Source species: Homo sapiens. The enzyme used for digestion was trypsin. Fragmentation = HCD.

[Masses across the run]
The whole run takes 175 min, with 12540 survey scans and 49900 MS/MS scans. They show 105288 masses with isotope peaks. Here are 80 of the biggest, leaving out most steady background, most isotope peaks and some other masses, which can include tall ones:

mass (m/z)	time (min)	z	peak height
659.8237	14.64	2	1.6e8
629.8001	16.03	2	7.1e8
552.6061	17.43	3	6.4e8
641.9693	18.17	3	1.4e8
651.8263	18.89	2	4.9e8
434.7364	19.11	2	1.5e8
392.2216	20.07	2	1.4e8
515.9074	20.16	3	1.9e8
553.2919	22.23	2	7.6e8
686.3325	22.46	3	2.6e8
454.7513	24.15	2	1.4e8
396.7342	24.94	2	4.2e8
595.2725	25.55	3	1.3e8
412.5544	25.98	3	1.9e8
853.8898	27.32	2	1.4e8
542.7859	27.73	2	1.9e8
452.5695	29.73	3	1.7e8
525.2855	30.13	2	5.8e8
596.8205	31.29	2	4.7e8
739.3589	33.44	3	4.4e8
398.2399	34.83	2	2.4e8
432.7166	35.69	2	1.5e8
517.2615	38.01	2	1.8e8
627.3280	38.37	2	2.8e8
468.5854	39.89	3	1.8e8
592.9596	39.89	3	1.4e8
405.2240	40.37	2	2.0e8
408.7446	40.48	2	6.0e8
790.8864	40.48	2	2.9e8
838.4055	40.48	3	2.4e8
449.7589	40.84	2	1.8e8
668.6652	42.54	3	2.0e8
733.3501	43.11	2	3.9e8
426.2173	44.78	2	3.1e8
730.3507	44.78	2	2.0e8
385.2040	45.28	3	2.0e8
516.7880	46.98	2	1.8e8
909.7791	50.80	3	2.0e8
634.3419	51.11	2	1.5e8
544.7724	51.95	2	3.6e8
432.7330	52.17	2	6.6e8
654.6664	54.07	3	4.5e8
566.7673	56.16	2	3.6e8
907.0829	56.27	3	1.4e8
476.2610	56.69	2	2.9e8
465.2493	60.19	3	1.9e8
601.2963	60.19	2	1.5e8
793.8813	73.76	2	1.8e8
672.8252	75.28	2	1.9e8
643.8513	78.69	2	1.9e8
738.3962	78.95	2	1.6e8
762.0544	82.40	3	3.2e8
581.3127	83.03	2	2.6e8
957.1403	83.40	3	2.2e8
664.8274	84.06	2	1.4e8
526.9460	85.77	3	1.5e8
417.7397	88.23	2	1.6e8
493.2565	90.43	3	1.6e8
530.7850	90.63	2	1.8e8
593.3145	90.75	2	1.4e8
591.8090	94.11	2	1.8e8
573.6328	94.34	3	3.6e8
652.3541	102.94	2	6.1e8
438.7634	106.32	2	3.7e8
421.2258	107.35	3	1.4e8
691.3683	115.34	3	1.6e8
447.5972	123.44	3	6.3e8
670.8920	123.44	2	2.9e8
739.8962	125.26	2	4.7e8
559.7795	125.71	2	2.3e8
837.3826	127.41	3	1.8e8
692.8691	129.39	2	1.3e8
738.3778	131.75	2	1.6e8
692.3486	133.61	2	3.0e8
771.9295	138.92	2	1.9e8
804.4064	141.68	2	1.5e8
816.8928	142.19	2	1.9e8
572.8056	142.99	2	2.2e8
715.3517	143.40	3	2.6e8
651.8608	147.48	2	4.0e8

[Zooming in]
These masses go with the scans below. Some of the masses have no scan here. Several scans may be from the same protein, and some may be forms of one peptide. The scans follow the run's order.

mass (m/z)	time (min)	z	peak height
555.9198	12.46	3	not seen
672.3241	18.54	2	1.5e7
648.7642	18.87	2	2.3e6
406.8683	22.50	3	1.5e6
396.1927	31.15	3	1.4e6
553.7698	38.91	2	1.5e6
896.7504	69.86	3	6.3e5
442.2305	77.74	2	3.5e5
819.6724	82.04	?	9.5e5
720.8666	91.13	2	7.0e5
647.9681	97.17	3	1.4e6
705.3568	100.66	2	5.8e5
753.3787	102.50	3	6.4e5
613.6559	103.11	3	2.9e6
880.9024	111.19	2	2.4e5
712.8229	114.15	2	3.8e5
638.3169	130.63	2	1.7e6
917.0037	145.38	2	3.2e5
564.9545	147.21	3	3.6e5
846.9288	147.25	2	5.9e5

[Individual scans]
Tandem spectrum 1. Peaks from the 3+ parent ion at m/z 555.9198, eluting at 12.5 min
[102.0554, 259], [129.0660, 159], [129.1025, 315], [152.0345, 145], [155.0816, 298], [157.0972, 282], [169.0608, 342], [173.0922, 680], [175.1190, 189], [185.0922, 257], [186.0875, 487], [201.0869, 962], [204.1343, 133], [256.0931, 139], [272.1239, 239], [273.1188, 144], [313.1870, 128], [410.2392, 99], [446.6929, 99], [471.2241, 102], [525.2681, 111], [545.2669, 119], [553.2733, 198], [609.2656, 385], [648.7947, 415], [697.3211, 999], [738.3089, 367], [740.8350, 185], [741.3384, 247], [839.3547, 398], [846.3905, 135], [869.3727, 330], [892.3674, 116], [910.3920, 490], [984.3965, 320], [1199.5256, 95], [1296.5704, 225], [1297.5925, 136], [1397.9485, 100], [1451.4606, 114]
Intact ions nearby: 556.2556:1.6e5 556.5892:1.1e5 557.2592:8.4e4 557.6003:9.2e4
Best match: GQSPPSKDGSGDYQSR (0.99)
Source protein: Misshapen-like kinase 1 (MINK1, Q8N4C8)
Assignments:
175.1190: y1 +R
553.2733: y4 +YQS
869.3727: y8
984.3965: y9 +D
1199.5256: y11 +SK
1296.5704: y12 +P
648.7947: y12^2+
697.3211: y13^2+ +P
740.8350: y14^2+ +S
186.0875: b2 +GQ
273.1188: b3 +S
471.2241: b10^2+
169.0608: b2-17
256.0931: b3-17
313.1870: int PSK
410.2392: int PPSK
525.2681: int PPSKD
741.3384: y14^2+ 13C

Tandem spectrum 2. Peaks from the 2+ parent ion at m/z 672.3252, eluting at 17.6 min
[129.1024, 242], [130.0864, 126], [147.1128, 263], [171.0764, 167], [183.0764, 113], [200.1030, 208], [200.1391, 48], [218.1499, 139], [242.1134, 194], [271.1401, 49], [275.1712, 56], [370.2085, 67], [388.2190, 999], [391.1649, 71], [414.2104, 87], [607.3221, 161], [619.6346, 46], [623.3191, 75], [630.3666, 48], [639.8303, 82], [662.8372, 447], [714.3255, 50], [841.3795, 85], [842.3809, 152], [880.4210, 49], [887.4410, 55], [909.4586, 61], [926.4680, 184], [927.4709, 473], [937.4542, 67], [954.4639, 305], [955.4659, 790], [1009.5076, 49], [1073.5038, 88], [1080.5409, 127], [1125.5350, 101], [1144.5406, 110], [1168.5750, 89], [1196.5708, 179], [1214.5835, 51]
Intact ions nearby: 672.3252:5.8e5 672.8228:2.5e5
Best match: AQAGEGVRPSPM[+15.9949]Q (0.50)
Source protein: Pyridoxal kinase (PDXK, O00764), if the peptide is right
Assignments:
391.1649: y3 +PM[+15.9949]Q
887.4410: y8
1073.5038: y10 +GE
1144.5406: y11 +A
200.1030: b2 +AQ
271.1401: b3 +A
714.3255: y6-17
1009.5076: y10-64
1080.5409: y11-64
183.0764: b2-17

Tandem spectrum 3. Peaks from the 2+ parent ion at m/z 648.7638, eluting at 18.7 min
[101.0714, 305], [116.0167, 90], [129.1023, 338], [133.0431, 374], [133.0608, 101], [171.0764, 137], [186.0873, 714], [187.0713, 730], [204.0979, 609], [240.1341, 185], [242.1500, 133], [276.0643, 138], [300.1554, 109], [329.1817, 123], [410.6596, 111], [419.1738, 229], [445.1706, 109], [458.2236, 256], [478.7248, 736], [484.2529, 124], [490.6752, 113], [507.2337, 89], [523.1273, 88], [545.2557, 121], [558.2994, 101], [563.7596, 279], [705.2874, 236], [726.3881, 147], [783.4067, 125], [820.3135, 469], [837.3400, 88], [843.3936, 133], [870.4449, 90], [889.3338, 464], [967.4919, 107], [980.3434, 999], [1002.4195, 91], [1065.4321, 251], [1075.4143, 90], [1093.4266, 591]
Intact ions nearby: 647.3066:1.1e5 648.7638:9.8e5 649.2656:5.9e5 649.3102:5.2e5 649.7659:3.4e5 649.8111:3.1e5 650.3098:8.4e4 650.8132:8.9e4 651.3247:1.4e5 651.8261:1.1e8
Best match: KEAESC[+57.0215]DC[+57.0215]LQG (0.99)
Source protein: Tubulin beta-4B chain (TUBB4B, P68371) (or a close relative)
Assignments:
204.0979: y2 +QG
329.1817: b3 +KEA
458.2236: b4 +E
545.2557: b5 +S
705.2874: b6 +C[+57.0215]
820.3135: b7 +D
410.6596: b7^2+
980.3434: b8 +C[+57.0215]
490.6752: b8^2+
1093.4266: b9 +L
186.0873: y2-18
187.0713: y2-17
300.1554: y3-17
240.1341: b2-18
1075.4143: b9-18
1065.4321: a9
242.1500: int LQ
276.0643: int C[+57.0215]D
523.1273: int SC[+57.0215]DC[+57.0215]
101.0714: Q immonium
133.0431: C(cam) immonium

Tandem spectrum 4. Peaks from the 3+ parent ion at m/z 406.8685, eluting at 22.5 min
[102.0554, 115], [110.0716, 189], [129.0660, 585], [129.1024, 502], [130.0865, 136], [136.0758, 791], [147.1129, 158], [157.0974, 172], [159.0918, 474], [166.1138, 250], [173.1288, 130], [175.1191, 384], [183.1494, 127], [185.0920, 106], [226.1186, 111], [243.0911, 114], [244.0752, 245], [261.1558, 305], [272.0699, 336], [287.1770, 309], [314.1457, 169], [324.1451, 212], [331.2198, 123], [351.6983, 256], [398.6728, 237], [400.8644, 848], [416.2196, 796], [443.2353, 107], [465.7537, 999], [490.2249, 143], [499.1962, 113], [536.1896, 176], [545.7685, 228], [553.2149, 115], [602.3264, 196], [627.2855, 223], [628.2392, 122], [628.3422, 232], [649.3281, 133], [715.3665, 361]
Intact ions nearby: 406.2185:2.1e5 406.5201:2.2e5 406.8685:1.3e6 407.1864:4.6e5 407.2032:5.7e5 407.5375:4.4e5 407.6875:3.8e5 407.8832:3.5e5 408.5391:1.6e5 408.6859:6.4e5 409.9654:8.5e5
Best match: QC[+57.0215]VEEIERR (0.99)
Source protein: Breakpoint cluster region protein (BCR, P11274)
Assignments:
175.1191: y1 +R
331.2198: y2 +R
166.1138: y2^2+
287.1770: y4^2+ +IE
351.6983: y5^2+ +E
416.2196: y6^2+ +E
465.7537: y7^2+ +V
545.7685: y8^2+ +C[+57.0215]
443.2353: y3-17
272.0699: b2-17
499.1962: b4-18
628.2392: b5-18
400.8644: p-18^3+
102.0554: E immonium

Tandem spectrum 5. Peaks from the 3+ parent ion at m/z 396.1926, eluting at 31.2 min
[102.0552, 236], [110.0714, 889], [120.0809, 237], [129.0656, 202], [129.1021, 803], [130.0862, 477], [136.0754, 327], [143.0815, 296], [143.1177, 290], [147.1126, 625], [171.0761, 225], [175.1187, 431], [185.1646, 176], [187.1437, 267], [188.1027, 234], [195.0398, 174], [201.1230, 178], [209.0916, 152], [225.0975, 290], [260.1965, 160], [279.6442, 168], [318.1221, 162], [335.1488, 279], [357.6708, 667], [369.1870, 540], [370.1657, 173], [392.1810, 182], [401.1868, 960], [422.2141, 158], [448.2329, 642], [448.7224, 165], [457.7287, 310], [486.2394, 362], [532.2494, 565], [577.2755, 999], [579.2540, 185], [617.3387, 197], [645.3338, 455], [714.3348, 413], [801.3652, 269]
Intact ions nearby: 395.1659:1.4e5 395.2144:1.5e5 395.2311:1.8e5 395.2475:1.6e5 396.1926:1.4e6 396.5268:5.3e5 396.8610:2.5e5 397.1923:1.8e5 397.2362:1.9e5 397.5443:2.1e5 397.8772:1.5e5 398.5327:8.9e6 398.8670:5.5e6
Best match: NTGLSHELC[+57.0215]R (0.99)
Source protein: NCK-interacting protein with SH3 domain (NCKIPSD, Q9NZQ3)
Assignments:
175.1187: y1 +R
335.1488: y2 +C[+57.0215]
448.2329: y3 +L
577.2755: y4 +E
714.3348: y5 +H
357.6708: y5^2+
801.3652: y6 +S
401.1868: y6^2+
457.7287: y7^2+ +L
486.2394: y8^2+ +G
318.1221: y2-17
392.1810: y6-18^2+
448.7224: y7-18^2+
188.1027: a2
201.1230: int LS
225.0975: int SH
102.0552: E immonium
110.0714: H immonium

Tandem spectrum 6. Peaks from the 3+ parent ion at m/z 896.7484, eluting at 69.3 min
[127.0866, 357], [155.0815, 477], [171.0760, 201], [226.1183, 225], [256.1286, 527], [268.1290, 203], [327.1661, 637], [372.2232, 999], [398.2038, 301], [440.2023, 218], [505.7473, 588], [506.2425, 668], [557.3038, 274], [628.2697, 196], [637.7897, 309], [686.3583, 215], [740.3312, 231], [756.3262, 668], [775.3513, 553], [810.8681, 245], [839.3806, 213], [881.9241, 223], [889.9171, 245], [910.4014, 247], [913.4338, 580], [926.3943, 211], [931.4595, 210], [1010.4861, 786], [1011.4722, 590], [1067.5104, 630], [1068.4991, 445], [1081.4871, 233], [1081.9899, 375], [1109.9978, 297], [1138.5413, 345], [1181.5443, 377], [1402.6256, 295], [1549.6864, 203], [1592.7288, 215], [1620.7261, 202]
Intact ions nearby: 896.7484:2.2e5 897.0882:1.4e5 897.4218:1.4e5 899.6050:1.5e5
Best match: not identified

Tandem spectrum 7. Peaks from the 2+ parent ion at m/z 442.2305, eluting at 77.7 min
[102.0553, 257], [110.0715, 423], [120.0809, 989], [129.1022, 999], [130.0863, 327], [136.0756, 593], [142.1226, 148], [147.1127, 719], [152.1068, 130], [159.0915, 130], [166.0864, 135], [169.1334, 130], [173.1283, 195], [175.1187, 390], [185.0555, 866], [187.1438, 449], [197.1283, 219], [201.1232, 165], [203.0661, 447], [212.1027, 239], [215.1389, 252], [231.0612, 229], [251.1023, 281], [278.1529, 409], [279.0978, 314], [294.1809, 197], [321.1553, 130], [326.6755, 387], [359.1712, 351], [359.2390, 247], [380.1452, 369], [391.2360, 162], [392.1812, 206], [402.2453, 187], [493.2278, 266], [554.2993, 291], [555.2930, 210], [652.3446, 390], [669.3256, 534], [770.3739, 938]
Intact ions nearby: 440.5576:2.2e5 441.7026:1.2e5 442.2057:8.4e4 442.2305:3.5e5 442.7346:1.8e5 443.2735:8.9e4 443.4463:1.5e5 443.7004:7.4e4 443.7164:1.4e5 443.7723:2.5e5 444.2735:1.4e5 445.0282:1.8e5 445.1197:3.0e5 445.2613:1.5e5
Best match: ITYDFPK (0.95)
Source protein: Nuclear pore membrane glycoprotein 210-like (NUP210L, Q5VU65)
Assignments:
147.1127: y1 +K
391.2360: y3 +FP
669.3256: y5 +YD
770.3739: y6 +T
215.1389: b2 +IT
493.2278: b4 +YD
129.1022: y1-18
130.0863: y1-17
197.1283: b2-18
187.1438: a2
380.1452: int TYD
120.0809: F immonium
136.0756: Y immonium

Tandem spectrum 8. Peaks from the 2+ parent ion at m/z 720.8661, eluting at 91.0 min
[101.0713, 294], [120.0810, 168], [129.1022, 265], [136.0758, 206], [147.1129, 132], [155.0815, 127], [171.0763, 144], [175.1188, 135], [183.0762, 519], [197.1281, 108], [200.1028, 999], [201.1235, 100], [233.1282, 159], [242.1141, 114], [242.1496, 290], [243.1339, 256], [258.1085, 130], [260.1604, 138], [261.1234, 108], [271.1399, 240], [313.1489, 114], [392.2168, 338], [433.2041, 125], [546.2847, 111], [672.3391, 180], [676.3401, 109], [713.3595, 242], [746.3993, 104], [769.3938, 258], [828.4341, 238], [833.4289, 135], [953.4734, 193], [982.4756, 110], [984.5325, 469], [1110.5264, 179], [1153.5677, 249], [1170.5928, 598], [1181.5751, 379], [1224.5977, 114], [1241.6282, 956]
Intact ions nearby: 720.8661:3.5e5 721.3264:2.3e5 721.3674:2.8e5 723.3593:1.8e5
Best match: AQAGEGVRPSPMQL (0.99)
Source protein: Pyridoxal kinase (PDXK, O00764)
Assignments:
260.1604: y2 +QL
672.3391: y6
828.4341: y7 +R
984.5325: y9 +GV
1170.5928: y11 +GE
1241.6282: y12 +A
200.1028: b2 +AQ
271.1399: b3 +A
769.3938: b8
953.4734: b10 +PS
1181.5751: b12 +PM
242.1496: y2-18
243.1339: y2-17
1153.5677: y11-17
1224.5977: y12-17
676.3401: y13-18^2+
183.0762: b2-17
258.1085: int AGE
101.0713: Q immonium

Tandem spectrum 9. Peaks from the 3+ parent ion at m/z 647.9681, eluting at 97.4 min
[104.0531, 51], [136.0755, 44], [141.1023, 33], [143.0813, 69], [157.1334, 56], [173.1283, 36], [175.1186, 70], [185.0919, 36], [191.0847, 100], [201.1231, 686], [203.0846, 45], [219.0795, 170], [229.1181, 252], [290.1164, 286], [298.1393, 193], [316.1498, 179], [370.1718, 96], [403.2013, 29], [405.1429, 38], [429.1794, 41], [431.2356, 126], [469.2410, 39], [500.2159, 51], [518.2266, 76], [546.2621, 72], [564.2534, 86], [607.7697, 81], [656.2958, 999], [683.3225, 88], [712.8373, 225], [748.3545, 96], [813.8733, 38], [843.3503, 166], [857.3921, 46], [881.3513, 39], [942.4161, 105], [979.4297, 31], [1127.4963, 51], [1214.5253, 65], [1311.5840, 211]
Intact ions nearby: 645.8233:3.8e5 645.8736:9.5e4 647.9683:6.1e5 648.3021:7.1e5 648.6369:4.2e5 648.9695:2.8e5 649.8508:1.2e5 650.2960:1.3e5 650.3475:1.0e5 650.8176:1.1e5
Best match: DLSMALPSGQVC[+57.0215]HDQQR (0.99)
Source protein: NCK-interacting protein with SH3 domain (NCKIPSD, Q9NZQ3)
Assignments:
175.1186: y1 +R
431.2356: y3 +QQ
546.2621: y4 +D
683.3225: y5 +H
843.3503: y6 +C[+57.0215]
942.4161: y7 +V
1127.4963: y9 +GQ
564.2534: y9^2+
1214.5253: y10 +S
607.7697: y10^2+
1311.5840: y11 +P
656.2958: y11^2+
712.8373: y12^2+ +L
748.3545: y13^2+ +A
813.8733: y14^2+ +M
857.3921: y15^2+ +S
229.1181: b2 +DL
316.1498: b3 +S
518.2266: b5 +MA
298.1393: b3-18
429.1794: b4-18
500.2159: b5-18
201.1231: a2
185.0919: int PS
191.0847: int SM-28
203.0846: int MA
219.0795: int SM
290.1164: int SMA
370.1718: int PSGQ
403.2013: int LSMA
469.2410: int PSGQV
104.0531: M immonium

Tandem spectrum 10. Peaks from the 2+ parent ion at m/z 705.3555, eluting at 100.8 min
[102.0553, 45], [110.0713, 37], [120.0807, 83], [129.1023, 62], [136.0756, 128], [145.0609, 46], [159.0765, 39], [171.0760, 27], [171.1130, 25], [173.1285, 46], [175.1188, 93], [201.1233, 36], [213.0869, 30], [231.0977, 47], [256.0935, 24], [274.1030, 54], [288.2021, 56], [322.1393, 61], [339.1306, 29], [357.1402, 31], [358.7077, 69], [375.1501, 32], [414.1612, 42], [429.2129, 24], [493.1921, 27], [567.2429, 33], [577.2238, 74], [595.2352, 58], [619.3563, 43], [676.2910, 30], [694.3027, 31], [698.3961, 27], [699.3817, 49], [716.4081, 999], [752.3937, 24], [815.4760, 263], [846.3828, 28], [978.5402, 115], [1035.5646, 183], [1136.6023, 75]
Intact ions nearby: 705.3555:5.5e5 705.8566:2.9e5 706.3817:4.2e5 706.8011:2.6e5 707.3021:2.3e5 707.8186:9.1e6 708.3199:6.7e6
Best match: SGETGYVPPAYLR (0.99)
Source protein: NCK-interacting protein with SH3 domain (NCKIPSD, Q9NZQ3)
Assignments:
175.1188: y1 +R
288.2021: y2 +L
619.3563: y5 +PAY
716.4081: y6 +P
358.7077: y6^2+
815.4760: y7 +V
978.5402: y8 +Y
1035.5646: y9 +G
1136.6023: y10 +T
145.0609: b2 +SG
274.1030: b3 +E
375.1501: b4 +T
595.2352: b6 +GY
694.3027: b7 +V
699.3817: y6-17
256.0935: b3-18
357.1402: b4-18
414.1612: b5-18
577.2238: b6-18
676.2910: b7-18
567.2429: a6
159.0765: int TG
213.0869: int ET-18
231.0977: int ET
322.1393: int TGY
429.2129: int PPAY
102.0553: E immonium
136.0756: Y immonium

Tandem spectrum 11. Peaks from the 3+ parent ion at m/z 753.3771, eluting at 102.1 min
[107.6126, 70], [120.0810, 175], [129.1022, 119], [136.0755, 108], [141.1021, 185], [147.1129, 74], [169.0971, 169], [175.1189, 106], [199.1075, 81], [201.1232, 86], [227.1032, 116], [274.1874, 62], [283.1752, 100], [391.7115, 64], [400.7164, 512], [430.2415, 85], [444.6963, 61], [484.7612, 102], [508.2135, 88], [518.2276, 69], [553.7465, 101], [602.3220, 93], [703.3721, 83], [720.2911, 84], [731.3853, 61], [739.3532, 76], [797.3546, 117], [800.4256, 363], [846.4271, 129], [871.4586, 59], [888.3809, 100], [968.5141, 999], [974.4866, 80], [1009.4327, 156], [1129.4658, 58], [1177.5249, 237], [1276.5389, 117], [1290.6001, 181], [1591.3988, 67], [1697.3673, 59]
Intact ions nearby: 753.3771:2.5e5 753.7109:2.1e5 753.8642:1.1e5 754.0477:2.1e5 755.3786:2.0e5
Best match: AAFPASHDPDPAIPAPTATPSAR (0.99)
Source protein: Misshapen-like kinase 1 (MINK1, Q8N4C8)
Assignments:
175.1189: y1 +R
430.2415: y4 +PSA
602.3220: y6 +AT
703.3721: y7 +T
800.4256: y8 +P
400.7164: y8^2+
871.4586: y9 +A
968.5141: y10 +P
484.7612: y10^2+
731.3853: y15^2+
797.3546: b8
1009.4327: b10 +PD
553.7465: b11^2+ +P
1177.5249: b12 +A
1290.6001: b13 +I
391.7115: y8-18^2+
141.1021: int PA-28
169.0971: int PA
199.1075: int PT
508.2135: int PASHD
120.0810: F immonium

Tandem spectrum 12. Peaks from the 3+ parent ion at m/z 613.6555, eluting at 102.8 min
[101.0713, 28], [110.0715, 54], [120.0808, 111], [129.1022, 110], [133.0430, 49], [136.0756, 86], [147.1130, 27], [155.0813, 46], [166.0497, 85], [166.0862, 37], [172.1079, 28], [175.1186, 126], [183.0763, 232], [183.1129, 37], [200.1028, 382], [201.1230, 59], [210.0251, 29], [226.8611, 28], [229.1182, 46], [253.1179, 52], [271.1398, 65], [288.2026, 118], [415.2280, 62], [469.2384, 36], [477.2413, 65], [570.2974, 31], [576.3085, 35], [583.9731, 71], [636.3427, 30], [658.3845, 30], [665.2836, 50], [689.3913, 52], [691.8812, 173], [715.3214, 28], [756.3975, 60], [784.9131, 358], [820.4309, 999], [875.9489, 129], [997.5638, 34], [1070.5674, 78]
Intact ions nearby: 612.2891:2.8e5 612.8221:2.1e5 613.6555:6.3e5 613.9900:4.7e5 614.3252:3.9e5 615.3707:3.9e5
Against scan 8, the neutral mass is about 398.23 Da heavier. The peaks in common include scan 8's b2 and b3. Moved by the same mass: that scan's y2 to 658.3845 (y5 here), y6 to 1070.5674 (y9 here).
Best match: AQAGEGVRPSPMQLELR (0.99)
Source protein: Pyridoxal kinase (PDXK, O00764)
Assignments:
175.1186: y1 +R
288.2026: y2 +L
658.3845: y5 +QLE
1070.5674: y9
691.8812: y12^2+ +GVR
756.3975: y13^2+ +E
784.9131: y14^2+ +G
820.4309: y15^2+ +A
200.1028: b2 +AQ
271.1398: b3 +A
477.2413: b10^2+
875.9489: y16-17^2+
183.0763: b2-17
172.1079: a2
101.0713: Q immonium

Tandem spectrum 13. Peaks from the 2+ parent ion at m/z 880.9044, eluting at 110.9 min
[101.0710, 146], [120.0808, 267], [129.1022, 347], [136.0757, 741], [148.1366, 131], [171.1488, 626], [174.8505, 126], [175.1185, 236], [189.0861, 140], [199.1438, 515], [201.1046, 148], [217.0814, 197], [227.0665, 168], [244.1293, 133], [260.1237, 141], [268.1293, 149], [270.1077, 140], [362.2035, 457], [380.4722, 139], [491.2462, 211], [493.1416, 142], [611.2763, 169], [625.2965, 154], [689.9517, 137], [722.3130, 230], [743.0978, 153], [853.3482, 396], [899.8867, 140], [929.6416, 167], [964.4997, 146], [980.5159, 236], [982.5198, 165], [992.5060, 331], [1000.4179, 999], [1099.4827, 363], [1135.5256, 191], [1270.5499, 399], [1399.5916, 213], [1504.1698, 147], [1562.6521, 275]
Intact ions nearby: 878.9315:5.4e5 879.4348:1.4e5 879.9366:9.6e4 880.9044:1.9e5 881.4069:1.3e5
Best match: VVYENGVFMC[+57.0215]AEGTGK (0.99)
Source protein: Dihydropyrimidinase-related protein 5 (DPYSL5, Q9BPU6)
Assignments:
722.3130: y7
853.3482: y8 +M
1000.4179: y9 +F
1099.4827: y10 +V
1562.6521: y14
199.1438: b2 +VV
362.2035: b3 +Y
491.2462: b4 +E
1270.5499: b11
1399.5916: b12 +E
129.1022: y1-18
171.1488: a2
120.0808: F immonium
136.0757: Y immonium

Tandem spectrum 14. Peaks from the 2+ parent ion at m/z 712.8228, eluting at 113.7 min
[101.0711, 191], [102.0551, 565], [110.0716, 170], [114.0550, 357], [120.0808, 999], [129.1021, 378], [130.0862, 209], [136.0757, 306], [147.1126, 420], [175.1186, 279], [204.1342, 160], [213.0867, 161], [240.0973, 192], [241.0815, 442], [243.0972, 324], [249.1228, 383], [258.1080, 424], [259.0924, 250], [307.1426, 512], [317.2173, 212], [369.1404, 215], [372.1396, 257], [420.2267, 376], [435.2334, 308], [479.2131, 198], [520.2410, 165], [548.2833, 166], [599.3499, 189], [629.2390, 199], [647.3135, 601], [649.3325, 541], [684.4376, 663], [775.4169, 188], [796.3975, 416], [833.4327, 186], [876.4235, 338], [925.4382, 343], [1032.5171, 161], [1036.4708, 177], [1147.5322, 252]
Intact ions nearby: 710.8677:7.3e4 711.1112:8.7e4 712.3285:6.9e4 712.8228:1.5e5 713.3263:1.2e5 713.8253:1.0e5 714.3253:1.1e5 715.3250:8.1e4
Best match: [+42.0106]-AEEQEFTQLC[+57.0215]K (0.99)
Source protein: Kelch-like protein 22 (KLHL22, Q53GT1)
Assignments:
147.1126: y1 +K
307.1426: y2 +C[+57.0215]
420.2267: y3 +L
548.2833: y4 +Q
649.3325: y5 +T
796.3975: y6 +F
925.4382: y7 +E
114.0550: b1 +[+42.0106]-A
243.0972: b2 +E
372.1396: b3 +E
629.2390: b5 +QE
129.1021: y1-18
130.0862: y1-17
1036.4708: y8-17
240.0973: int EQ-18
241.0815: int EE-18
249.1228: int FT
258.1080: int EQ
259.0924: int EE
101.0711: Q immonium
102.0551: E immonium
120.0808: F immonium

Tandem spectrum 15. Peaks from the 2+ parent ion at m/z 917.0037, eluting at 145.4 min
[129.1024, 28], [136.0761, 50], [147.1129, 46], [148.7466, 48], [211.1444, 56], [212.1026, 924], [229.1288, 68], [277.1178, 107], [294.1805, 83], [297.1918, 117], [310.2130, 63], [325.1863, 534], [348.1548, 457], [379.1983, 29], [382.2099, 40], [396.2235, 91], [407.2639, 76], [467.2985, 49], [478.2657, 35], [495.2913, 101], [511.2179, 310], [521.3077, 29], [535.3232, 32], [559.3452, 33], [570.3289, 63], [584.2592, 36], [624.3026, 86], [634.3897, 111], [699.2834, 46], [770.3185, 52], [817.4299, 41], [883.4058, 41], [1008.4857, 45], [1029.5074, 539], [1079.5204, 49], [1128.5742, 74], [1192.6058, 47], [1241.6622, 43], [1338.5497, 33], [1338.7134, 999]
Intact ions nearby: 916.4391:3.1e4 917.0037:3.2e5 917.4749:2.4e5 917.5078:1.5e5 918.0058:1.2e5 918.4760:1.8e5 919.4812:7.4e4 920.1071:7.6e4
Best match: AVPNIPLVPDEELDALK (0.99)
Source protein: Breakpoint cluster region protein (BCR, P11274)
Assignments:
147.1129: y1 +K
559.3452: y5
817.4299: y7 +EE
1029.5074: y9 +PD
1128.5742: y10 +V
1241.6622: y11 +L
1338.7134: y12 +P
382.2099: b4
495.2913: b5 +I
129.1024: y1-18
478.2657: b5-17
467.2985: a5
310.2130: int PLV
325.1863: int PNI
407.2639: int PLVP
535.3232: int PNIPL
584.2592: int PDEEL
634.3897: int PNIPLV
699.2834: int PDEELD

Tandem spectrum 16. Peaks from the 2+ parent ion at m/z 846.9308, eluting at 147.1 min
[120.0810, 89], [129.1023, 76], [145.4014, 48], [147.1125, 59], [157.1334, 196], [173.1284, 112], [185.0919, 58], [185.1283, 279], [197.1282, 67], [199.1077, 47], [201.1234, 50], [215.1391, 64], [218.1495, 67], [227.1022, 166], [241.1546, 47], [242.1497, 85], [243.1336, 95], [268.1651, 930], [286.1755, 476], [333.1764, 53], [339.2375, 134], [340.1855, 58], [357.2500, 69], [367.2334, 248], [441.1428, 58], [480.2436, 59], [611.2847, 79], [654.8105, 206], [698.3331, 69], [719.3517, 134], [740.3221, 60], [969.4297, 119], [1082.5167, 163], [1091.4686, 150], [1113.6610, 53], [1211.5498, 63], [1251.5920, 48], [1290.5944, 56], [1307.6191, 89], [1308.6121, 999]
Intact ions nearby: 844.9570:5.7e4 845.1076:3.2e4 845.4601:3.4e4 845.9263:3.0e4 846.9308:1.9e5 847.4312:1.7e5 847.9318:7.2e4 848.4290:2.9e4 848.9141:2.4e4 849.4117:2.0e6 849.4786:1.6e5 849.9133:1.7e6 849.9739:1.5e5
Best match: ALTVPELTQQ[+0.9840]MFDAK (0.90) or ALTVPELTQ[+0.9840]QMFDAK (0.05)
Source protein: Tubulin beta-4B chain (TUBB4B, P68371) (or a close relative)
Assignments for the first candidate:
147.1125: y1 +K
218.1495: y2 +A
333.1764: y3 +D
480.2436: y4 +F
611.2847: y5 +M
740.3221: y6 +Q[+0.9840]
969.4297: y8 +TQ
1082.5167: y9 +L
1211.5498: y10 +E
1308.6121: y11 +P
654.8105: y11^2+
185.1283: b2 +AL
286.1755: b3 +T
129.1023: y1-18
201.1234: y2-17
1290.5944: y11-18
268.1651: b3-18
367.2334: b4-18
157.1334: a2
197.1282: int VP
199.1077: int PE-28
215.1391: int LT
227.1022: int PE
243.1336: int EL
340.1855: int PEL
698.3331: int PELTQQ[+0.9840]
120.0810: F immonium

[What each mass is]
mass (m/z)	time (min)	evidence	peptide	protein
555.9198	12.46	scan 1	GQSPPSKDGSGDYQSR	MINK1
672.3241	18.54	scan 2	AQAGEGVRPSPM[+15.9949]Q (only a guess)	PDXK, if the peptide is right
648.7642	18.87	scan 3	KEAESC[+57.0215]DC[+57.0215]LQG	TUBB4B (or a close relative)
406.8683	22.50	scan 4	QC[+57.0215]VEEIERR	BCR
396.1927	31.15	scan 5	NTGLSHELC[+57.0215]R	NCKIPSD
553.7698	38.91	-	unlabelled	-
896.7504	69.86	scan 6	unlabelled	-
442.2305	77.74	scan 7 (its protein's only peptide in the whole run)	ITYDFPK	NUP210L (rests on one peptide)
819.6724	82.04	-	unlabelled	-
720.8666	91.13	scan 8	AQAGEGVRPSPMQL	PDXK
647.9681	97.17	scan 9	DLSMALPSGQVC[+57.0215]HDQQR	NCKIPSD
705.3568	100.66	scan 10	SGETGYVPPAYLR	NCKIPSD
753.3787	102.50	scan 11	AAFPASHDPDPAIPAPTATPSAR	MINK1
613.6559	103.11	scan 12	AQAGEGVRPSPMQLELR	PDXK
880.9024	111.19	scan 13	VVYENGVFMC[+57.0215]AEGTGK	DPYSL5
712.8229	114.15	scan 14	[+42.0106]-AEEQEFTQLC[+57.0215]K	KLHL22
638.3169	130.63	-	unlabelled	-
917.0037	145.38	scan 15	AVPNIPLVPDEELDALK	BCR
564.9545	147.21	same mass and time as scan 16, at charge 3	ALTVPELTQQ[+0.9840]MFDAK (site uncertain)	TUBB4B (or a close relative)
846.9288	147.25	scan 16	ALTVPELTQQ[+0.9840]MFDAK (site uncertain)	TUBB4B (or a close relative)

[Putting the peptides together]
- Scans 1 and 11: 2 peptides of Misshapen-like kinase 1 (MINK1, Q8N4C8). These scans cover residues 611-633 and 925-940 of its 1332 residues.
- Scans 3 and 16: 2 peptides of Tubulin beta-4B chain (TUBB4B, P68371). These scans cover residues 122-132 and 283-297 of its 445 residues. Each could also come from a close relative.
- Scans 4 and 15: 2 peptides of Breakpoint cluster region protein (BCR, P11274). These scans cover residues 772-788 and 1073-1081 of its 1271 residues.
- Scans 5, 9 and 10: 3 peptides of NCK-interacting protein with SH3 domain (NCKIPSD, Q9NZQ3). These scans cover residues 42-54, 323-332 and 365-381 of its 722 residues.
- Scans 8 and 12: 2 peptides of Pyridoxal kinase (PDXK, O00764). These scans cover residues 276-292 of its 312 residues. Scan 2 may belong here too.